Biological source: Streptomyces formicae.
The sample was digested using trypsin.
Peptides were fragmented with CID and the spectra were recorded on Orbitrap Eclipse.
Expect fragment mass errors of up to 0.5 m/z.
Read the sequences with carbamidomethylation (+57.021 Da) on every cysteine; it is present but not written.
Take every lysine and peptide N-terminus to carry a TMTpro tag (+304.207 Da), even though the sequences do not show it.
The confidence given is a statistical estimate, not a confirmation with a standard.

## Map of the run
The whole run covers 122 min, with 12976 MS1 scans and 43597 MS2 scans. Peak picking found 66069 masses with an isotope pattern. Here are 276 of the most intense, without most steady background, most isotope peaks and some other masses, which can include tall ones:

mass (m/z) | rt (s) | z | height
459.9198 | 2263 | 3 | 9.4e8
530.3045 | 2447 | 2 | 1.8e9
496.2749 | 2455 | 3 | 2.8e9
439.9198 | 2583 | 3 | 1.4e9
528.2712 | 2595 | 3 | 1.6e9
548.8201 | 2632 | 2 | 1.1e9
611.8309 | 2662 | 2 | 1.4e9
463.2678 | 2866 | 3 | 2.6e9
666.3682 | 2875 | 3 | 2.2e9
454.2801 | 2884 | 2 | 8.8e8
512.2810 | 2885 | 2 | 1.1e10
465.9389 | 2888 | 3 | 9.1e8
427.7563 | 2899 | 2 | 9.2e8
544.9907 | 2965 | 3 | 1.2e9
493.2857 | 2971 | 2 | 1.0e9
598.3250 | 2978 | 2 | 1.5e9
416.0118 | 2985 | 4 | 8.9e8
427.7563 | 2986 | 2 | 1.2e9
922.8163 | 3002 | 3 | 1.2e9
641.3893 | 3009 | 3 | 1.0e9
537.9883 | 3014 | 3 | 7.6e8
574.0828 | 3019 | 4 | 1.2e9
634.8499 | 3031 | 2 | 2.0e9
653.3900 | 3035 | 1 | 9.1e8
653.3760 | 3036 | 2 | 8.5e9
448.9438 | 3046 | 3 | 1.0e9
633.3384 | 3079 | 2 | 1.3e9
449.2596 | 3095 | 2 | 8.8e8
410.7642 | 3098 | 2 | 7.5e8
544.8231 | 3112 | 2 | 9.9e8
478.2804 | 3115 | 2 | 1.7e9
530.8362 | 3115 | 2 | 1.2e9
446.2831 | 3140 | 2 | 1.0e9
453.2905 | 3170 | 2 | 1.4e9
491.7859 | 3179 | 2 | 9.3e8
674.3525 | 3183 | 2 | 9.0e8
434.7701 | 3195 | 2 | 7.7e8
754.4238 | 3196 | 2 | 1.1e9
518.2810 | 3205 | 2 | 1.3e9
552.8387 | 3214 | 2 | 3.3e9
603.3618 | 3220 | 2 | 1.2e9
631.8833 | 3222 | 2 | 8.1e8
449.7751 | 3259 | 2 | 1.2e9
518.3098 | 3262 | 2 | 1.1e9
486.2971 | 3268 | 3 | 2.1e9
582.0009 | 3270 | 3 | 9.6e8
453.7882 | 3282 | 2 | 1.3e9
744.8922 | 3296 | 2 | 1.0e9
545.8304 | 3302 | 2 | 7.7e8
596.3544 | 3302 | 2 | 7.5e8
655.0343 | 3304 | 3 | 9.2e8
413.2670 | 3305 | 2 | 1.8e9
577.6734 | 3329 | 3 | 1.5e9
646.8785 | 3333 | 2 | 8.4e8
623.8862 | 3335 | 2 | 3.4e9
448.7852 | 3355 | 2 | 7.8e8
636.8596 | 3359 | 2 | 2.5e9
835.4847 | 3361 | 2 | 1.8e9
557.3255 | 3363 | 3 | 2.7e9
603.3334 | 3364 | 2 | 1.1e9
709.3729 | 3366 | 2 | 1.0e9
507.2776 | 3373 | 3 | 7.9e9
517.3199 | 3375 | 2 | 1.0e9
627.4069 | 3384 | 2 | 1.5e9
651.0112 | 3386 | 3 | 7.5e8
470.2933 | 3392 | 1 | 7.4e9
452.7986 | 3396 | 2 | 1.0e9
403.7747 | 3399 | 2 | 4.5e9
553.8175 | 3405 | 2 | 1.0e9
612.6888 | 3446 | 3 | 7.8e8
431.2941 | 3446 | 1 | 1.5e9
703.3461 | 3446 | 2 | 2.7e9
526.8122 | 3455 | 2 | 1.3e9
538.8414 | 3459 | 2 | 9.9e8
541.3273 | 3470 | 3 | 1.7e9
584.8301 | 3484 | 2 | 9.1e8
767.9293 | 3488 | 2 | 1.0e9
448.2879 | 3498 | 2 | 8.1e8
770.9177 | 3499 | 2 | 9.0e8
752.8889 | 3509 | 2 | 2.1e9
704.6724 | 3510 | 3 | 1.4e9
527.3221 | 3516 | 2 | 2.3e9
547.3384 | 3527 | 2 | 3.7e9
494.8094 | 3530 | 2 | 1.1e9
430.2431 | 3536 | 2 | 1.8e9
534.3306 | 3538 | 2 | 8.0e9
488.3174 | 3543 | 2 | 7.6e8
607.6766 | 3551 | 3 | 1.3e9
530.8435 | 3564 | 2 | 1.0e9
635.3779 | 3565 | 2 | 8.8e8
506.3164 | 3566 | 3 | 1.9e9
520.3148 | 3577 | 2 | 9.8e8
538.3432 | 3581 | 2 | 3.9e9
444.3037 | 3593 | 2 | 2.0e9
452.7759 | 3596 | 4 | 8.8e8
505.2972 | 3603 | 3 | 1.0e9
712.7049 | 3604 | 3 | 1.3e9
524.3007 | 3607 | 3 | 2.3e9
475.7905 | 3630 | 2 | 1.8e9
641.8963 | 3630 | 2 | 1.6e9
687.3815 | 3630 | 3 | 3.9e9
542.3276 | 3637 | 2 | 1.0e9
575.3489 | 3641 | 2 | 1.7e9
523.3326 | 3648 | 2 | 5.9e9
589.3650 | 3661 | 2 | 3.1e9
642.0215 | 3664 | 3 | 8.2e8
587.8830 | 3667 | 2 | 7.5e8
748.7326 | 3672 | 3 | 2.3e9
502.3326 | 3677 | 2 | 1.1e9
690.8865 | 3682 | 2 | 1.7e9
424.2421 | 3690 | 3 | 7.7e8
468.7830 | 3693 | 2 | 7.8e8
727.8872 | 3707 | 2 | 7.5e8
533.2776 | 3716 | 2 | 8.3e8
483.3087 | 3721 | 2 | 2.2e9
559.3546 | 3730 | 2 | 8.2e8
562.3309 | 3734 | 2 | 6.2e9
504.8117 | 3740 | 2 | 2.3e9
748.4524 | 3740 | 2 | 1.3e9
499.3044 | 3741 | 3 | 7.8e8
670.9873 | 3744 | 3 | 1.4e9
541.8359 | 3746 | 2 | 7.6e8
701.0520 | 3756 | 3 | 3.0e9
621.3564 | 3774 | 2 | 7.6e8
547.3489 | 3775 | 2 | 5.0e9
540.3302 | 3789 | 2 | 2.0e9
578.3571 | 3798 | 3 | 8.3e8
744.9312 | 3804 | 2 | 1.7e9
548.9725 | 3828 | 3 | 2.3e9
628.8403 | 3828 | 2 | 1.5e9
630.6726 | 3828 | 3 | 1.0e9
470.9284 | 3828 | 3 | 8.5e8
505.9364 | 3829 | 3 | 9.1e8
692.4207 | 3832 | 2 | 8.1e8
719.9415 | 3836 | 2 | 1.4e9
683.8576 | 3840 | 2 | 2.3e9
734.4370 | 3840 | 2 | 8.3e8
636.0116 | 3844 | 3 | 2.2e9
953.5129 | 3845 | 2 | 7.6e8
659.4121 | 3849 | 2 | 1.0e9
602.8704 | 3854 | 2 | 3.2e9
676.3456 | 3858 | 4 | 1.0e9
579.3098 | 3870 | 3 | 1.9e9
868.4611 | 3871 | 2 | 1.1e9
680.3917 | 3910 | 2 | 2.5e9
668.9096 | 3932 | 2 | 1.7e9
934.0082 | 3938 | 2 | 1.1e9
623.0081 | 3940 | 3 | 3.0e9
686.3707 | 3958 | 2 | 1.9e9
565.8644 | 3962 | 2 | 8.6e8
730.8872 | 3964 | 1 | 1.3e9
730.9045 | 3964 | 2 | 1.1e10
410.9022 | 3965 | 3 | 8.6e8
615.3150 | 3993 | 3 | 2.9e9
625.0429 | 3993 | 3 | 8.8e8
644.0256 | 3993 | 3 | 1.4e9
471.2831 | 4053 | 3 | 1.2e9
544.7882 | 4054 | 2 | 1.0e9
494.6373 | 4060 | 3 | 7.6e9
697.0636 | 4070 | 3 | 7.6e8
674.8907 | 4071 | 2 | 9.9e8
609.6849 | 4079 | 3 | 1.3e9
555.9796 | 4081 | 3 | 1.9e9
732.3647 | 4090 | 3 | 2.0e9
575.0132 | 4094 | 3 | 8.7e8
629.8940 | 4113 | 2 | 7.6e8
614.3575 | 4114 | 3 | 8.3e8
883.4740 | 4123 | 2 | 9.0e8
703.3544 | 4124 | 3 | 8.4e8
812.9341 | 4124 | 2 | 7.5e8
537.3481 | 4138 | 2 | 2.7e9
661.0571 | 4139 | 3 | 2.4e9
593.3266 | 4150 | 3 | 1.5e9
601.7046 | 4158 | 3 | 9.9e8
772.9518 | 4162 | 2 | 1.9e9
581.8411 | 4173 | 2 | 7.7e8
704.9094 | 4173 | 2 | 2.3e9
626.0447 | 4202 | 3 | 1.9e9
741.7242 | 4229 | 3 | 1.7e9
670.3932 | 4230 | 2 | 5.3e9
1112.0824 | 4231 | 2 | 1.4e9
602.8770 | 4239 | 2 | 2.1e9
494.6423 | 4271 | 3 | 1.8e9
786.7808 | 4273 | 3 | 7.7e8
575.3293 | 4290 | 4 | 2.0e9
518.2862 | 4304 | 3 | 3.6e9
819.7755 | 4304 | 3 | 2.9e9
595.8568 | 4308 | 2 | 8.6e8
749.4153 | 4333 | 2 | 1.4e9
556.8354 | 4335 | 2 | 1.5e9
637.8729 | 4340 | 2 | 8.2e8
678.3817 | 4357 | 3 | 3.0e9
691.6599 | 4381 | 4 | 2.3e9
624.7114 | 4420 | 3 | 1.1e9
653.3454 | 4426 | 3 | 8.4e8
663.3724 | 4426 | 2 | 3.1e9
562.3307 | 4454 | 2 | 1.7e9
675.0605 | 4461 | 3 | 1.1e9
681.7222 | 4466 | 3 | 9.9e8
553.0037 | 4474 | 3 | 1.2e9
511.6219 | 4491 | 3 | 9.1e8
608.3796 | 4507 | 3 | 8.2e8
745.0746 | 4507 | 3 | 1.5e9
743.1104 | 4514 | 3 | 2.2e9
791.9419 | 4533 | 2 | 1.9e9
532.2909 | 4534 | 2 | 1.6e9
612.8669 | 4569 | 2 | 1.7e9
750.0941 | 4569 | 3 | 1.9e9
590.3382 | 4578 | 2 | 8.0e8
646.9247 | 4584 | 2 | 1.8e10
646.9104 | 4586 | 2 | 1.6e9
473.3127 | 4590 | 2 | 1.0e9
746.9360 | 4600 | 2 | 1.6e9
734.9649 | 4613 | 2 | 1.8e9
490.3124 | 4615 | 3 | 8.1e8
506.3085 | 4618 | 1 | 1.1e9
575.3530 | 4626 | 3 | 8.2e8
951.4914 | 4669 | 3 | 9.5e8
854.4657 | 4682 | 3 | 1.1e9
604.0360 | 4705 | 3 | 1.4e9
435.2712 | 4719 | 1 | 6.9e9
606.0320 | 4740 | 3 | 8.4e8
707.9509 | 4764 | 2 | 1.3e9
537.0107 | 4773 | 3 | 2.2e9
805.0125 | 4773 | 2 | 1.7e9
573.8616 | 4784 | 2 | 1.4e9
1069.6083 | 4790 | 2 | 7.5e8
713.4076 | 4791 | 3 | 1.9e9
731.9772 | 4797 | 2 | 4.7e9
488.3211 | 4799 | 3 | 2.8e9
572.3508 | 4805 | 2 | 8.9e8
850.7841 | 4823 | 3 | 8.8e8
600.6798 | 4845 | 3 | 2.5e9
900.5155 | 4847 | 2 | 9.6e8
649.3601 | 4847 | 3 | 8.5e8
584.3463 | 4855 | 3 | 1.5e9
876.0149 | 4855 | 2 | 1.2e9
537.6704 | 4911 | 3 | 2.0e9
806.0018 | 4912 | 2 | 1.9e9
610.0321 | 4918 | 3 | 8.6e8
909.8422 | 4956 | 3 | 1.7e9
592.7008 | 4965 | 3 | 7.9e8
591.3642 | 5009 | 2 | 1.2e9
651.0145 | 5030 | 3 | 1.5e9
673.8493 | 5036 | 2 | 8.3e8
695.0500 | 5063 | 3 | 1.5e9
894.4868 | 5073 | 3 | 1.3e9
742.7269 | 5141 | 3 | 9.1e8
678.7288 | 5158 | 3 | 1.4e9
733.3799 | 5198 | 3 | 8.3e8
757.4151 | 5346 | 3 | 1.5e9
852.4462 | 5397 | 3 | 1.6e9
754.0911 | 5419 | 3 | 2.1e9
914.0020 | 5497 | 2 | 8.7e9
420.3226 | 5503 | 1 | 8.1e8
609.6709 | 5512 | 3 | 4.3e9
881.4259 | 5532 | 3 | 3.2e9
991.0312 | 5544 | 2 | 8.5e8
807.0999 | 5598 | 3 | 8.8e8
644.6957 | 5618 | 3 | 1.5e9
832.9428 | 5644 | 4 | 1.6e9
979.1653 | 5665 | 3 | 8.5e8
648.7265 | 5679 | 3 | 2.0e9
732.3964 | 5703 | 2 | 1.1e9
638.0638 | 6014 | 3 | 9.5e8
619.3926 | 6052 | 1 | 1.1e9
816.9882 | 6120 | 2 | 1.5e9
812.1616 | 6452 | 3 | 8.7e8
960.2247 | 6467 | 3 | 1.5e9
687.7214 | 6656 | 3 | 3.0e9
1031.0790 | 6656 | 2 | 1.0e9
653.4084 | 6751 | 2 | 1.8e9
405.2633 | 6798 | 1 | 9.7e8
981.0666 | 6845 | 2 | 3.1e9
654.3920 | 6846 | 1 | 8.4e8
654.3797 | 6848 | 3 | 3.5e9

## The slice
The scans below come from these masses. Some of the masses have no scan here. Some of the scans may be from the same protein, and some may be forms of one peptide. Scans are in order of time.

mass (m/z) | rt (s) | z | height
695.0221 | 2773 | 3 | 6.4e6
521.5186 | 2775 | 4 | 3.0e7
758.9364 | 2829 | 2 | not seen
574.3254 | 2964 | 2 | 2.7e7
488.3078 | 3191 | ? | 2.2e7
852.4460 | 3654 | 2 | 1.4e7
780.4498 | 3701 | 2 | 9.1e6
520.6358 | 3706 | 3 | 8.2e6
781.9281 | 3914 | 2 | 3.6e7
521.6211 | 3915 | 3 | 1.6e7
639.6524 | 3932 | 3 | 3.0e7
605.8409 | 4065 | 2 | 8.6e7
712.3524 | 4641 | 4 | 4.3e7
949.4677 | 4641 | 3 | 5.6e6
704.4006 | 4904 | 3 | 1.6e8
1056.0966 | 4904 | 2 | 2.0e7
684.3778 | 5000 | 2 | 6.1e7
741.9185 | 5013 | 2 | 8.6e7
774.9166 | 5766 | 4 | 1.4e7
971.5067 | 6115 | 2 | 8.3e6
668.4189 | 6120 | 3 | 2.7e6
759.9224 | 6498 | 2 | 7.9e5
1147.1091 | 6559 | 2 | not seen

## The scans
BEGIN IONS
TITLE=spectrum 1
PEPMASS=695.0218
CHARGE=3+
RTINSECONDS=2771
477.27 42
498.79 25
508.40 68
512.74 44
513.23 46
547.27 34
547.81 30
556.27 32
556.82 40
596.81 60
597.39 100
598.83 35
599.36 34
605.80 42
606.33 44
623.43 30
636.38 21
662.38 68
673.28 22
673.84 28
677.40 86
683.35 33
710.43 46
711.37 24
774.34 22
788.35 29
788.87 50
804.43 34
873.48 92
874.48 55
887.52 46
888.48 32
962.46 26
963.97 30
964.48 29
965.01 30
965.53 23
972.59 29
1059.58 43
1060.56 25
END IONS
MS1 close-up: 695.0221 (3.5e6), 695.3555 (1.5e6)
Top candidate: GDCHLHSVYSDGK (0.99)
From: Putative secreted protein (KY5_3505, A0A291QAL8)
Fragment matches: 477.27 (b2); 508.40 (y2); 513.23 (b6(2+)); 556.27 (b7(2+)); 598.83 (y8(2+)); 605.80 (b8(2+)); 623.43 (y3); 710.43 (y4); 711.37 (y4 M+1); 774.34 (b4); 788.35 (b11(2+)); 873.48 (y5); 874.48 (y5 M+1); 887.52 (b5); 888.48 (b5 M+1); 972.59 (y6); 1059.58 (y7); 1060.56 (y7 M+1)

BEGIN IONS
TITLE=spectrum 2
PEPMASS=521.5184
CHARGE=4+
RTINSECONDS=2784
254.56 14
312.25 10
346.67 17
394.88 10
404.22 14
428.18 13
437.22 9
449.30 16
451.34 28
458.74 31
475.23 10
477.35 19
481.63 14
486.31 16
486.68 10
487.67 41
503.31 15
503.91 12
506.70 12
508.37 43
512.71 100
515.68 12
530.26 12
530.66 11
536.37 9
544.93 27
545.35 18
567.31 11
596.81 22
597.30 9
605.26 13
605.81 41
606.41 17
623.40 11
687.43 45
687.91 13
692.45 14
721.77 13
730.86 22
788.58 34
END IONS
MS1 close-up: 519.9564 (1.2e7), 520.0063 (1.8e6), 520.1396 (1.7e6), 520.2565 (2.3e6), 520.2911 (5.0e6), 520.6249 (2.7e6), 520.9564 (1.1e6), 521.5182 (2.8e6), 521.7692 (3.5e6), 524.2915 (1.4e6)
The same neutral mass as scan 1, in a different charge state and at about the same time. The peaks in common include that scan's b2, b8(2+), b11(2+), y2 and y3.
Top candidate: GDCHLHSVYSDGK (0.99)
From: Putative secreted protein (KY5_3505, A0A291QAL8)
Fragment matches: 449.30 (a2); 451.34 (y1); 458.74 (b9(3+)); 477.35 (b2); 486.68 (y6(2+)); 487.67 (b10(3+)); 503.91 (b6-H2O(2+)); 508.37 (y2); 512.71 (b6(2+)); 530.26 (y7(2+)); 605.81 (b8(2+)); 623.40 (y3); 687.43 (b9(2+)); 692.45 (y4-H2O); 730.86 (b10(2+)); 788.58 (b11(2+))

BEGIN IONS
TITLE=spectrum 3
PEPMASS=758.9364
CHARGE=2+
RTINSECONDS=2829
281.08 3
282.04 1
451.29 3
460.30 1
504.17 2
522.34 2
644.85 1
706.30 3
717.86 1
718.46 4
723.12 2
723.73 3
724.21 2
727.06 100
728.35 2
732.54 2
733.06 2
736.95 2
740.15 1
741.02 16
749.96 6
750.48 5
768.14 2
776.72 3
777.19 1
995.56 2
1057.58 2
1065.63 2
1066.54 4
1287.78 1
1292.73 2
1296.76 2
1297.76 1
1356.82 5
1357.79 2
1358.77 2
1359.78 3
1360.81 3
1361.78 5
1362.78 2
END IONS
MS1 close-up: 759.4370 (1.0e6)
Top candidate: M[Oxidation]TTNNLAK (0.90)
From: Dimethylglycine oxidase (KY5_1140, A0A291Q3R3)
Fragment matches: 451.29 (y1); 522.34 (y2); 749.96 (parent-H2O(2+)); 995.56 (b6); 1066.54 (b7)

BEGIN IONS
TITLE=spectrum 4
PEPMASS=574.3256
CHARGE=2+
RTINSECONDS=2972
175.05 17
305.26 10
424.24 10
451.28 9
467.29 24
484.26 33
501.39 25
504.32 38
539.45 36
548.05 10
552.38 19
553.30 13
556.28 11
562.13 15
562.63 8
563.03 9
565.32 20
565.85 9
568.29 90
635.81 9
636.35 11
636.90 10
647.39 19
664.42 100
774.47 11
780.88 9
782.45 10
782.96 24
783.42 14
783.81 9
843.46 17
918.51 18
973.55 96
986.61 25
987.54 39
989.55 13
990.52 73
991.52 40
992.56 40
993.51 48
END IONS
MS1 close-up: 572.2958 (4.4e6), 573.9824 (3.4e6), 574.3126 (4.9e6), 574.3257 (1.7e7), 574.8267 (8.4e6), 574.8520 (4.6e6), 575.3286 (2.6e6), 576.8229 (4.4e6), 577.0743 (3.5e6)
Top candidate: PVYPPDR (0.90)
From: Putative secreted protein (KY5_3505, A0A291QAL8)
Fragment matches: 175.05 (y1); 467.29 (y4-NH3); 484.26 (y4); 501.39 (b2); 565.32 (parent-H2O(2+)); 636.35 (a3); 647.39 (y5); 664.42 (b3); 973.55 (b6)

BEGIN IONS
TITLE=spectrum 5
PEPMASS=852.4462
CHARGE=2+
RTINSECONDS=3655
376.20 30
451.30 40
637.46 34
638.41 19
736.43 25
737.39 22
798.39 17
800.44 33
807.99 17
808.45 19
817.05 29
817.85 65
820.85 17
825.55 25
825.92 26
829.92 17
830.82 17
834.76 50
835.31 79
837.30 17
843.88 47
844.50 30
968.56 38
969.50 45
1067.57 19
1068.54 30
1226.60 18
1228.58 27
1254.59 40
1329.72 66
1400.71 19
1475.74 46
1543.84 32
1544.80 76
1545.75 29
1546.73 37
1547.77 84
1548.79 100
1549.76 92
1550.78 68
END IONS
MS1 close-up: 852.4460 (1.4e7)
Top candidate: ATCVGCNWK (0.75)
From: Putative secreted protein (KY5_3505, A0A291QAL8), if the peptide is right
Fragment matches: 376.20 (b1); 451.30 (y1); 637.46 (y2 or b3); 736.43 (b4); 843.88 (parent-H2O(2+)); 968.56 (y5); 1067.57 (y6 or b7)

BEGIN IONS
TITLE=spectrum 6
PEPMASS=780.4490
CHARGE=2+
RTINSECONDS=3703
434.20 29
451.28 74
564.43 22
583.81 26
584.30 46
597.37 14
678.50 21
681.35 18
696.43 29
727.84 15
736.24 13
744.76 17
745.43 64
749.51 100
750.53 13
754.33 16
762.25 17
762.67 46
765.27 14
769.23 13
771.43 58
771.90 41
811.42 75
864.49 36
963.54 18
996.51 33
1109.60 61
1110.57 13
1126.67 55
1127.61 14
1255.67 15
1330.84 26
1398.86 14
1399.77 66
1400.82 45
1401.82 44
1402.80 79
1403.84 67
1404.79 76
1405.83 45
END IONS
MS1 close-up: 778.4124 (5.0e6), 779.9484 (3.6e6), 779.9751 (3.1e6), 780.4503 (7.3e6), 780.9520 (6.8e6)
Top candidate: EYVDANIK (0.50) or EYVDANLK (0.50)
From: Small ribosomal subunit protein uS13 (rpsM, A0A291QE42)
Fragment matches for the leading candidate: 434.20 (b1); 451.28 (y1); 564.43 (y2); 597.37 (b2); 678.50 (y3); 696.43 (b3); 749.51 (y4); 750.53 (y4 M+1); 771.43 (parent-H2O(2+)); 811.42 (b4); 864.49 (y5); 963.54 (y6); 996.51 (b6); 1109.60 (b7); 1110.57 (b7 M+1); 1126.67 (y7); 1127.61 (y7 M+1)

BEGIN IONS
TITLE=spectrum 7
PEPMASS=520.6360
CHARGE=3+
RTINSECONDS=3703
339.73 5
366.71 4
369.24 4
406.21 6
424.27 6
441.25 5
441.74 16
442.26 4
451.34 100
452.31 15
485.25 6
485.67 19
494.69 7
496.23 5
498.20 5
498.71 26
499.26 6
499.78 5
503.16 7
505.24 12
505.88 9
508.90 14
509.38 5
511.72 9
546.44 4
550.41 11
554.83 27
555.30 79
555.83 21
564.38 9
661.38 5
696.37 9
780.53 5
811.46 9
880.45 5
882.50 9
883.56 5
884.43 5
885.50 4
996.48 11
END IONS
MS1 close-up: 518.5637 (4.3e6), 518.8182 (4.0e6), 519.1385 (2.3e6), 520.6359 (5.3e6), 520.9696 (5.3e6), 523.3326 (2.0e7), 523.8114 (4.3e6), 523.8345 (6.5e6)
Top candidate: EYVDANIK (0.50) or EYVDANLK (0.50)
From: Small ribosomal subunit protein uS13 (rpsM, A0A291QE42)
Fragment matches for the leading candidate: 339.73 (y3(2+)); 441.74 (b5(2+)); 451.34 (y1); 452.31 (y1 M+1); 498.71 (b6(2+)); 554.83 (y7-H2O(2+)); 555.30 (b7(2+)); 564.38 (y2); 661.38 (y3-NH3); 696.37 (b3); 811.46 (b4); 882.50 (b5); 883.56 (b5 M+1); 996.48 (b6)

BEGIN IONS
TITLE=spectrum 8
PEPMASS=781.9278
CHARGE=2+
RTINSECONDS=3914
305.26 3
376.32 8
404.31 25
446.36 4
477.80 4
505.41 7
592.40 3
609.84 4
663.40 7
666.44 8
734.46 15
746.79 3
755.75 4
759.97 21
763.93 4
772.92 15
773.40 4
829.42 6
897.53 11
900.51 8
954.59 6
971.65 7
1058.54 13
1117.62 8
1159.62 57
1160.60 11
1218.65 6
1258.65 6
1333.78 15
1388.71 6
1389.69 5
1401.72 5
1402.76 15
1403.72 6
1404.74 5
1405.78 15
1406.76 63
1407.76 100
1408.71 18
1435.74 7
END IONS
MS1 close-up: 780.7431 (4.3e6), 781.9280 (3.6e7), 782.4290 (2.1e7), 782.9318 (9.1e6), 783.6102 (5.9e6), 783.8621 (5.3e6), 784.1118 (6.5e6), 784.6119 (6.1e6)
Top candidate: VTSAAYGYTLGR (0.99)
From: Dimethylglycine oxidase (KY5_1140, A0A291Q3R3)
Fragment matches: 376.32 (a1); 404.31 (b1); 446.36 (y4); 505.41 (b2); 592.40 (b3); 663.40 (b4); 666.44 (y6); 734.46 (b5); 772.92 (parent-H2O(2+)); 829.42 (y7); 897.53 (b6); 900.51 (y8); 954.59 (b7); 971.65 (y9); 1058.54 (y10); 1117.62 (b8); 1159.62 (y11); 1160.60 (y11 M+1); 1218.65 (b9); 1388.71 (b11); 1389.69 (b11 M+1)

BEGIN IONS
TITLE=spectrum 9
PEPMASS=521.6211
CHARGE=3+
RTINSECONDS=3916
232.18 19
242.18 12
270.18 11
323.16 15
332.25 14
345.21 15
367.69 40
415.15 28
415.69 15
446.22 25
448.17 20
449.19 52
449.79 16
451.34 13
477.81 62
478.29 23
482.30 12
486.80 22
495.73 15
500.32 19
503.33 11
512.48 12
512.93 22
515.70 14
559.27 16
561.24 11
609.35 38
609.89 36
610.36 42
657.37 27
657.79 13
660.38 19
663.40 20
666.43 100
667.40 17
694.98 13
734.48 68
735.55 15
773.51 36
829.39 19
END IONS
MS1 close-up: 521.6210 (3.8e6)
The same neutral mass as scan 8, at another charge and at about the same time. Shared peaks include scan 8's b4, b5, y4 and y7.
Top candidate: VTSAAYGYTLGR (0.99)
From: Dimethylglycine oxidase (KY5_1140, A0A291Q3R3)
Fragment matches: 232.18 (y2); 345.21 (y3); 367.69 (b5(2+)); 415.15 (y7(2+)); 446.22 (y4); 449.19 (b6(2+)); 477.81 (b7(2+)); 515.70 (parent-H2O(3+)); 559.27 (b8(2+)); 609.35 (y5); 609.89 (b9(2+)); 657.37 (b10-H2O(2+)); 663.40 (b4); 666.43 (y6 or b10(2+)); 694.98 (b11(2+)); 734.48 (b5); 735.55 (b5 M+1); 829.39 (y7)

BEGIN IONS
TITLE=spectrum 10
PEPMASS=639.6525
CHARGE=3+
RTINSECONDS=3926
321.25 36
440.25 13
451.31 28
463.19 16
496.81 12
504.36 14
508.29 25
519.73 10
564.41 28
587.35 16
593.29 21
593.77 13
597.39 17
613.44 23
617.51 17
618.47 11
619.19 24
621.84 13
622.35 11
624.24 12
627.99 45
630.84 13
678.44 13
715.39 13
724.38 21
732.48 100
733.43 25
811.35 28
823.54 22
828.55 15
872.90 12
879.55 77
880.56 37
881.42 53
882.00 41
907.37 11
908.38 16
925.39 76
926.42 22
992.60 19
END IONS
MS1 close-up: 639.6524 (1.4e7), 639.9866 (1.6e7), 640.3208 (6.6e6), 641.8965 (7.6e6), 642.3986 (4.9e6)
Top candidate: AAGLDFINSSEHNTH (0.99)
From: Putative secreted protein (KY5_3505, A0A291QAL8)
Fragment matches: 463.19 (y8(2+)); 496.81 (b7(2+)); 504.36 (b3); 508.29 (y4); 519.73 (y9(2+)); 593.29 (y10(2+)); 597.39 (b9(2+)); 617.51 (b4); 724.38 (y6); 732.48 (b5); 733.43 (b5 M+1); 811.35 (y7); 879.55 (b6); 880.56 (b6 M+1); 881.42 (b14(2+)); 907.37 (y8-H2O); 908.38 (y8-NH3); 925.39 (y8); 926.42 (y8 M+1); 992.60 (b7)

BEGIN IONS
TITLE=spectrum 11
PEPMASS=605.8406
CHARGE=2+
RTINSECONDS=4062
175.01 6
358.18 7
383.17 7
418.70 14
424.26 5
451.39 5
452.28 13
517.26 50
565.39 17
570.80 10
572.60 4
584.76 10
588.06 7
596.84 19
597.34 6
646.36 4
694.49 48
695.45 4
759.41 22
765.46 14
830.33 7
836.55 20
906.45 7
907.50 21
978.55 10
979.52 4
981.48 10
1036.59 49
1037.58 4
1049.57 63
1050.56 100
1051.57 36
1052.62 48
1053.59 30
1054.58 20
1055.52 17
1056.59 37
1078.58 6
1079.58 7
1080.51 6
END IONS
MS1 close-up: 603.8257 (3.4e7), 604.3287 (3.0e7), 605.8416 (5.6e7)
Top candidate: FLEAAAER (0.99)
From: assimilatory sulfite reductase (ferredoxin) (KY5_2545, A0A291Q7V3)
Fragment matches: 175.01 (y1); 358.18 (y3-NH3); 424.26 (a1); 452.28 (b1); 517.26 (y5); 565.39 (b2); 596.84 (parent-H2O(2+)); 646.36 (y6); 694.49 (b3); 695.45 (b3 M+1); 759.41 (y7); 765.46 (b4); 836.55 (b5); 907.50 (b6); 1036.59 (b7); 1037.58 (b7 M+1)

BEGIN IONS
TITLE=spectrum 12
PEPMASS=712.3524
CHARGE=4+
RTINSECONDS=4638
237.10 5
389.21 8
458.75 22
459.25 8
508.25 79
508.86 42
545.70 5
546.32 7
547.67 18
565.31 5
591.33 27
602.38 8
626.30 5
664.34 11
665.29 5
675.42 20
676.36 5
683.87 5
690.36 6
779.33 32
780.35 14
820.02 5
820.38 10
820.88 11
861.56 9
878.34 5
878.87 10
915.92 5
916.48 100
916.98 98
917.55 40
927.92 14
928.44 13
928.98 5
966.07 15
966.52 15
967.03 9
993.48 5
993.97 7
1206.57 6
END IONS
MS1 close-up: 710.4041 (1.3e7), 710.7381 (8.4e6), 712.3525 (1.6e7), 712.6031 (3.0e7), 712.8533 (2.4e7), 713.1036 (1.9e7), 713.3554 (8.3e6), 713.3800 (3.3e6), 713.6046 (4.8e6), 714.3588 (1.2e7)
Top candidate: AVAEWMVDGRPSLDVHDCDLTR (0.99)
From: Dimethylglycine oxidase (KY5_1140, A0A291Q3R3)
Fragment matches: 389.21 (y3); 458.75 (y7(2+)); 508.25 (y8(2+)); 546.32 (b3); 547.67 (y14(3+)); 664.34 (y5); 665.29 (y5 M+1); 675.42 (b4); 676.36 (b4 M+1); 779.33 (y6); 780.35 (y6 M+1); 820.38 (b19(3+)); 820.88 (y14(2+)); 861.56 (b5); 878.87 (y15(2+)); 916.48 (y7); 927.92 (y16(2+)); 966.07 (b15(2+)); 993.48 (y17(2+)); 1206.57 (b8)

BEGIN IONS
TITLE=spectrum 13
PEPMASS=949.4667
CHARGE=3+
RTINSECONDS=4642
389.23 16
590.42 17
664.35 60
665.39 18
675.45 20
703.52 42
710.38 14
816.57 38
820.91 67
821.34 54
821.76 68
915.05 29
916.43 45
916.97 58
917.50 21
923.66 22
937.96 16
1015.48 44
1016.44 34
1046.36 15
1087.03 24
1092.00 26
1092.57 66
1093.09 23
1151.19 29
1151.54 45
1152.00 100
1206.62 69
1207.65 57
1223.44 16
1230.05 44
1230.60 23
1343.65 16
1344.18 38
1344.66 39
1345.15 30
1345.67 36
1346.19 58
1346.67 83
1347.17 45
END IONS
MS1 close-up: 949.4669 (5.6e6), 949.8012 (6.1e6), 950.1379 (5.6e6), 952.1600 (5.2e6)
The same neutral mass as scan 12, in a different charge state and at about the same time. Recurring here: that scan's b4, b8, y3, y5, y7 and y14(2+).
Top candidate: AVAEWMVDGRPSLDVHDCDLTR (0.90)
From: Dimethylglycine oxidase (KY5_1140, A0A291Q3R3)
Fragment matches: 389.23 (y3); 664.35 (y5); 665.39 (y5 M+1); 675.45 (b4); 710.38 (b10(2+)); 820.91 (y14(2+)); 916.43 (y7); 1015.48 (y8); 1016.44 (y8 M+1); 1092.00 (b17(2+)); 1151.19 (y19(2+)); 1206.62 (b8); 1207.65 (b8 M+1); 1230.05 (b19(2+))

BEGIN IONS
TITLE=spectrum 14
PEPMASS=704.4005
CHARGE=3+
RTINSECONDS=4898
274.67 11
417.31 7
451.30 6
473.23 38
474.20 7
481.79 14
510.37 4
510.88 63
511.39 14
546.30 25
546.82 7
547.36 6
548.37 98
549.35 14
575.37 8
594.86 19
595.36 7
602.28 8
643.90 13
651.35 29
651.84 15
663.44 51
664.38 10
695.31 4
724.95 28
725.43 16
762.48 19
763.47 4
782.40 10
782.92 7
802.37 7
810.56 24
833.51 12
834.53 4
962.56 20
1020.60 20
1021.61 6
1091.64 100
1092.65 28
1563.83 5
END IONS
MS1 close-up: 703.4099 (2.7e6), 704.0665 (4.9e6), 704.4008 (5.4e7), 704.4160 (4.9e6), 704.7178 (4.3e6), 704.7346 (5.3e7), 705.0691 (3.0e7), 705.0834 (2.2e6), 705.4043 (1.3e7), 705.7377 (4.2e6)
Top candidate: VSATVAEEPLFDPK (0.99)
From: Dimethylglycine oxidase (KY5_1140, A0A291Q3R3)
Fragment matches: 274.67 (y2(2+)); 417.31 (b6(2+)); 451.30 (y1); 473.23 (b2-H2O or b7-H2O(2+)); 481.79 (b7(2+)); 510.88 (y6(2+)); 546.30 (b8(2+)); 548.37 (y2); 549.35 (y2 M+1); 575.37 (y7(2+)); 594.86 (b9(2+)); 651.35 (b10(2+)); 663.44 (y3 or b4); 724.95 (y10(2+) or b11(2+)); 762.48 (b5); 763.47 (b5 M+1); 782.40 (b12(2+)); 810.56 (y4); 833.51 (b6); 834.53 (b6 M+1); 962.56 (b7); 1020.60 (y6); 1021.61 (y6 M+1); 1091.64 (b8); 1092.65 (b8 M+1); 1563.83 (b12)

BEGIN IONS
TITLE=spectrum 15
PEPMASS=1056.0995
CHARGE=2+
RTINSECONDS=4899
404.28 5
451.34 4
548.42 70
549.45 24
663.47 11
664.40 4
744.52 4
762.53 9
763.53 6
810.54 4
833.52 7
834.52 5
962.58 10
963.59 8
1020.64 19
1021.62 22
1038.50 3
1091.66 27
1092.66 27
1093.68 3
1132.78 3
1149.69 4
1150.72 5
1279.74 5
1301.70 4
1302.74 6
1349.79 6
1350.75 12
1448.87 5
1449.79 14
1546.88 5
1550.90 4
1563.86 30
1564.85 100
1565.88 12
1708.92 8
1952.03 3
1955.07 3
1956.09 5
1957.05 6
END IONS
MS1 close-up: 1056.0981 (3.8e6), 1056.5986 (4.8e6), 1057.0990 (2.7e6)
The same neutral mass as scan 14, at another charge and at about the same time. Shared peaks include that scan's b6, b7, b8, b12, y1, y2, y4 and y6.
Top candidate: VSATVAEEPLFDPK (0.99)
From: Dimethylglycine oxidase (KY5_1140, A0A291Q3R3)
Fragment matches: 404.28 (b1); 451.34 (y1); 548.42 (y2); 549.45 (y2 M+1); 663.47 (y3 or b4); 744.52 (b5-H2O); 762.53 (b5); 810.54 (y4); 833.52 (b6); 962.58 (b7); 963.59 (b7 M+1); 1020.64 (y6); 1091.66 (b8); 1132.78 (y7-NH3); 1149.69 (y7); 1301.70 (b10); 1349.79 (y9); 1546.88 (b12-NH3); 1563.86 (b12)

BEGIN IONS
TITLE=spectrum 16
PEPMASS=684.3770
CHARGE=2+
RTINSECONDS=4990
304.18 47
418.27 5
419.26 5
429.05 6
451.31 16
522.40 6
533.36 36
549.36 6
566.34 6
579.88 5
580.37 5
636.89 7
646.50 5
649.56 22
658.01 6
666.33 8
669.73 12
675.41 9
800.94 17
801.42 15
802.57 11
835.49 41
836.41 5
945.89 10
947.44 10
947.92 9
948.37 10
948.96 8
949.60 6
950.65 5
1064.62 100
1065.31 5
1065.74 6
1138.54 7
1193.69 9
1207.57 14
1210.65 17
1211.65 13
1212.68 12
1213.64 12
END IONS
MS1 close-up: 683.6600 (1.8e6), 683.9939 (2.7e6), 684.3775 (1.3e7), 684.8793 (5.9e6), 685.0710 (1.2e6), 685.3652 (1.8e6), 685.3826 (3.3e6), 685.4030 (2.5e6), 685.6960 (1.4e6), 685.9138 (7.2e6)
Top candidate: LDIGVFDER (0.99)
From: Putative secreted protein (KY5_3505, A0A291QAL8)
Fragment matches: 304.18 (y2); 419.26 (y3); 533.36 (b2); 549.36 (y4-NH3); 566.34 (y4); 646.50 (b3); 675.41 (parent-H2O(2+)); 802.57 (b5); 835.49 (y7); 836.41 (y7 M+1); 949.60 (b6); 1064.62 (b7); 1193.69 (b8)

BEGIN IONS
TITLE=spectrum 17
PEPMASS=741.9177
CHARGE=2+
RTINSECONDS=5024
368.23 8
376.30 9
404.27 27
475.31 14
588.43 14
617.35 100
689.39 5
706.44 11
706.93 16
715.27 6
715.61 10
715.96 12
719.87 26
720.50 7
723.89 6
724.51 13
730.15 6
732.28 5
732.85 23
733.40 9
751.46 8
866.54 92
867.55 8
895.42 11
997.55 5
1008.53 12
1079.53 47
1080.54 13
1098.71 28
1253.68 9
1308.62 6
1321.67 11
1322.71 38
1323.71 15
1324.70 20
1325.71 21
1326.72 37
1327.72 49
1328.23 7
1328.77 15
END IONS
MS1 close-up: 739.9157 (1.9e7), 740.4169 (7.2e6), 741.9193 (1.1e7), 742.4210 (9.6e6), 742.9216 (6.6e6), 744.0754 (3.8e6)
Top candidate: VALYDMTPLR (0.99)
From: Dimethylglycine oxidase (KY5_1140, A0A291Q3R3)
Fragment matches: 368.23 (y3-NH3); 376.30 (a1); 404.27 (b1); 475.31 (b2); 588.43 (b3); 617.35 (y5); 715.27 (y6-NH3); 732.28 (y6); 732.85 (parent-H2O(2+)); 751.46 (b4); 866.54 (b5); 867.55 (b5 M+1); 895.42 (y7); 997.55 (b6); 1008.53 (y8); 1079.53 (y9); 1098.71 (b7); 1308.62 (b9)

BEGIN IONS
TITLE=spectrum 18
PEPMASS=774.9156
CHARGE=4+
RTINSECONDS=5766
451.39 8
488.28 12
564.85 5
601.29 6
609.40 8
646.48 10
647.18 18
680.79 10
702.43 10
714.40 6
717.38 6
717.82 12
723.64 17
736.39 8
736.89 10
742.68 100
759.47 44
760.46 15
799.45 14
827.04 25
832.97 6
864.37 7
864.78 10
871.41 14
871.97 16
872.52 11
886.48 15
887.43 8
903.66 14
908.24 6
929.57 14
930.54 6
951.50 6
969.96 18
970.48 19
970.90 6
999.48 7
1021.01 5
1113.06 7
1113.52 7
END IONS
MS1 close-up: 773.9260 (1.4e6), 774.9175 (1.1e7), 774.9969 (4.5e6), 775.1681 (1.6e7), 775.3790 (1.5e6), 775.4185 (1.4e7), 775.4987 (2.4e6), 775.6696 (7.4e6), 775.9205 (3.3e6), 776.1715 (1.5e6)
Top candidate: FFDGDIEQVPHHVITQGIGTILEAR (0.99)
From: Glucosamine-6-phosphate deaminase (nagB, A0A291QF97)
Fragment matches: 488.28 (y4); 601.29 (y5); 647.18 (b14(3+)); 680.79 (b15(3+)); 702.43 (y6); 714.40 (b3); 723.64 (b16(3+)); 742.68 (b17(3+)); 759.47 (y7); 760.46 (y7 M+1); 799.45 (b19(3+)); 871.97 (y16(2+)); 872.52 (y8); 886.48 (b5); 887.43 (b5 M+1); 929.57 (y9); 930.54 (y9 M+1); 970.48 (b14(2+)); 999.48 (b6); 1021.01 (b15(2+)); 1113.06 (b17(2+))

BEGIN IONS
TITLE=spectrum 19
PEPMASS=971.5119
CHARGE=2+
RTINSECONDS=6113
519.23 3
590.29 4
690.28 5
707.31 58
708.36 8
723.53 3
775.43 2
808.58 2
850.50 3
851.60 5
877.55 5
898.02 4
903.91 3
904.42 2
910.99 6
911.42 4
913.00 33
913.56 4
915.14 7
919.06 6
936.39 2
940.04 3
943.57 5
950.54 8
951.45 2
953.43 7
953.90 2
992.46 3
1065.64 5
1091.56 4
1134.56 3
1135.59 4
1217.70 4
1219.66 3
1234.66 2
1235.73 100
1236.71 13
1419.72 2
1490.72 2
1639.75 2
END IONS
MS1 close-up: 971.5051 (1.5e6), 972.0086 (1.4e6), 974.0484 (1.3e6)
Top candidate: FASLQVDGLPCFNAV (0.90)
From: Dimethylglycine oxidase (KY5_1140, A0A291Q3R3)
Fragment matches: 690.28 (y6-NH3); 707.31 (y6); 708.36 (y6 M+1); 723.53 (b4); 851.60 (b5); 877.55 (y8); 950.54 (b6); 951.45 (b6 M+1); 992.46 (y9); 1065.64 (b7); 1091.56 (y10); 1217.70 (b9-H2O); 1219.66 (y11); 1235.73 (b9); 1236.71 (b9 M+1); 1419.72 (y13); 1490.72 (y14)

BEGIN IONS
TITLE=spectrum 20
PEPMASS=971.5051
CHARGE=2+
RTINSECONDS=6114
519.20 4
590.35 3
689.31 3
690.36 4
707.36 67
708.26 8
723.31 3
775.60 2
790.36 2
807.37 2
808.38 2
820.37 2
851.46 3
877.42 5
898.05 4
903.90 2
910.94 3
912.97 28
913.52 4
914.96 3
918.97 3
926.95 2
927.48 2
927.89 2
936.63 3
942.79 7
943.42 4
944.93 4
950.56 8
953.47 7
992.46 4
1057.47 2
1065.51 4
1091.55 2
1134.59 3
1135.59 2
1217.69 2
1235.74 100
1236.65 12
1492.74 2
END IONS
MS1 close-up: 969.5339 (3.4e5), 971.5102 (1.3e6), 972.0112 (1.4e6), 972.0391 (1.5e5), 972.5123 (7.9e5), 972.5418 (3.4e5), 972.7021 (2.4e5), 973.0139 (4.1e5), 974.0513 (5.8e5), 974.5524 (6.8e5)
Same precursor as scan 19 and at about the same time. Recurring here: that scan's b5, b6, b7, b9, y6, y8, y9 and y10.
Top candidate: FASLQVDGLPCFNAV (0.99)
From: Dimethylglycine oxidase (KY5_1140, A0A291Q3R3)
Fragment matches: 689.31 (y6-H2O); 690.36 (y6-NH3); 707.36 (y6); 708.26 (y6 M+1); 723.31 (b4); 820.37 (y7); 851.46 (b5); 877.42 (y8); 912.97 (b14(2+)); 950.56 (b6); 992.46 (y9); 1065.51 (b7); 1091.55 (y10); 1217.69 (b9-H2O); 1235.74 (b9); 1236.65 (b9 M+1); 1492.74 (b11)

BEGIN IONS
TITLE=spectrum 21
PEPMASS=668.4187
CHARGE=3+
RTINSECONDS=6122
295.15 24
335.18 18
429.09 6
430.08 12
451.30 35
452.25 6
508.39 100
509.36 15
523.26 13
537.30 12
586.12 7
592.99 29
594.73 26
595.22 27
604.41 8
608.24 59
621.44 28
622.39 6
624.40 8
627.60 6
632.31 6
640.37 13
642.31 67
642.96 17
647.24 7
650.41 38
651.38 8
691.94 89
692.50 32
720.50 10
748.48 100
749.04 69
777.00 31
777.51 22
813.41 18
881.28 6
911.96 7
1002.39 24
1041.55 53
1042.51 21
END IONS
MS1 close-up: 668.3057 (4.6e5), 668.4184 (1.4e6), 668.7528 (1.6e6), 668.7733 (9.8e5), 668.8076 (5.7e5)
Top candidate: ALLLDDPAAVVLGK (0.90)
From: Dimethylglycine oxidase (KY5_1140, A0A291Q3R3)
Fragment matches: 451.30 (y1); 452.25 (y1 M+1); 508.39 (y2); 509.36 (y2 M+1); 592.99 (b9(2+)); 604.41 (y3-NH3); 621.44 (y3); 622.39 (y3 M+1); 642.31 (b10(2+)); 691.94 (b11(2+)); 720.50 (y4); 748.48 (b12(2+)); 777.00 (b13(2+))

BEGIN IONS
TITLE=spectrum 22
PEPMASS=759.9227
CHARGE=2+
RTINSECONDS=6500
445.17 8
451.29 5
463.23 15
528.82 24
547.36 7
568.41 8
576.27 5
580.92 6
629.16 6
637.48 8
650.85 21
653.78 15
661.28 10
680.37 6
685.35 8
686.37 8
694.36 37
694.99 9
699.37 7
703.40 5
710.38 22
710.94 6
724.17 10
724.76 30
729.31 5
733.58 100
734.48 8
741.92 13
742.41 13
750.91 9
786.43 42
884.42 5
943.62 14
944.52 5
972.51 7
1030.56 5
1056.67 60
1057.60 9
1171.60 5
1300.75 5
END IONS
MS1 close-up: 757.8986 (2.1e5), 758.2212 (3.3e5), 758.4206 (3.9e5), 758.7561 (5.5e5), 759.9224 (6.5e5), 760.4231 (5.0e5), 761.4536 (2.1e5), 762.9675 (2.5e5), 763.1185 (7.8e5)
Top candidate: ELWPLIDESL (0.99)
From: Dimethylglycine oxidase (KY5_1140, A0A291Q3R3)
Fragment matches: 445.17 (y4-H2O); 463.23 (y4); 547.36 (b2); 576.27 (y5); 733.58 (b3); 734.48 (b3 M+1); 750.91 (parent-H2O(2+)); 786.43 (y7); 943.62 (b5); 944.52 (b5 M+1); 972.51 (y8); 1056.67 (b6); 1057.60 (b6 M+1); 1171.60 (b7); 1300.75 (b8)

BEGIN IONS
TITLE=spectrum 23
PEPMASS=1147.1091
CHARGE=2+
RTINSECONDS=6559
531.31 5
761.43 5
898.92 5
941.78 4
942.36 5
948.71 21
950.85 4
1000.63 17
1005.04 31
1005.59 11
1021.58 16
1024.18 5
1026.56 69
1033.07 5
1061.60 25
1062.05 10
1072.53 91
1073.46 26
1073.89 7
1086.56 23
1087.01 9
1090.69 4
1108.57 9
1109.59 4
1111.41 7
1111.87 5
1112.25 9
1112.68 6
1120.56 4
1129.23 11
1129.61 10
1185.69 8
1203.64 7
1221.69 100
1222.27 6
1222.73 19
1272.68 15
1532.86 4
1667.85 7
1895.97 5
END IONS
Top candidate: unassigned

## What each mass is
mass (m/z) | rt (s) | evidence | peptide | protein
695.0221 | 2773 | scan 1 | GDCHLHSVYSDGK | Putative secreted protein (A0A291QAL8)
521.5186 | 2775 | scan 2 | GDCHLHSVYSDGK | Putative secreted protein (A0A291QAL8)
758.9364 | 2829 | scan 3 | M[Oxidation]TTNNLAK | Dimethylglycine oxidase (A0A291Q3R3)
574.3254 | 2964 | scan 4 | PVYPPDR | Putative secreted protein (A0A291QAL8)
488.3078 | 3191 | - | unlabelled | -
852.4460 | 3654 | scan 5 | ATCVGCNWK (uncertain) | Putative secreted protein (A0A291QAL8), if the peptide is right
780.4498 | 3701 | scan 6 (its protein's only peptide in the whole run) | EYVDANIK (I or L uncertain) | rpsM (rests on one peptide)
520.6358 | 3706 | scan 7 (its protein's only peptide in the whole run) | EYVDANIK (I or L uncertain) | rpsM (rests on one peptide)
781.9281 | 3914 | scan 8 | VTSAAYGYTLGR | Dimethylglycine oxidase (A0A291Q3R3)
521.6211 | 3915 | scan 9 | VTSAAYGYTLGR | Dimethylglycine oxidase (A0A291Q3R3)
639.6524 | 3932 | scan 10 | AAGLDFINSSEHNTH | Putative secreted protein (A0A291QAL8)
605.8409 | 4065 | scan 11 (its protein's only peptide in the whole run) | FLEAAAER | assimilatory sulfite reductase (ferredoxin) (A0A291Q7V3) (rests on one peptide)
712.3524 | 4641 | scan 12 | AVAEWMVDGRPSLDVHDCDLTR | Dimethylglycine oxidase (A0A291Q3R3)
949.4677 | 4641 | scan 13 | AVAEWMVDGRPSLDVHDCDLTR | Dimethylglycine oxidase (A0A291Q3R3)
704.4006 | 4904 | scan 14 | VSATVAEEPLFDPK | Dimethylglycine oxidase (A0A291Q3R3)
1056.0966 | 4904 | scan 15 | VSATVAEEPLFDPK | Dimethylglycine oxidase (A0A291Q3R3)
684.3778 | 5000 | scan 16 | LDIGVFDER | Putative secreted protein (A0A291QAL8)
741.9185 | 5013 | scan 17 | VALYDMTPLR | Dimethylglycine oxidase (A0A291Q3R3)
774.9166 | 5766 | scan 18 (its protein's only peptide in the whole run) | FFDGDIEQVPHHVITQGIGTILEAR | nagB (rests on one peptide)
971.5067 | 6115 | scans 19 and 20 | FASLQVDGLPCFNAV | Dimethylglycine oxidase (A0A291Q3R3)
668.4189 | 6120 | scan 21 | ALLLDDPAAVVLGK | Dimethylglycine oxidase (A0A291Q3R3)
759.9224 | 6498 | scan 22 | ELWPLIDESL | Dimethylglycine oxidase (A0A291Q3R3)
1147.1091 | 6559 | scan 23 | unlabelled | -

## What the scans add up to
- Scans 1, 2, 4, 10 and 16: 4 peptides of Putative secreted protein (KY5_3505, A0A291QAL8). These scans cover residues 116-124, 198-204, 215-227 and 239-253 of its 530 residues. Scan 5 may belong here too.
- Scans 3, 8, 9, 12, 13, 14, 15, 17, 19, 20, 21 and 22: 8 peptides of Dimethylglycine oxidase (KY5_1140, A0A291Q3R3). These scans cover residues 76-90, 130-139, 374-395, 499-508, 524-531, 736-749, 762-773 and 798-811 of its 817 residues.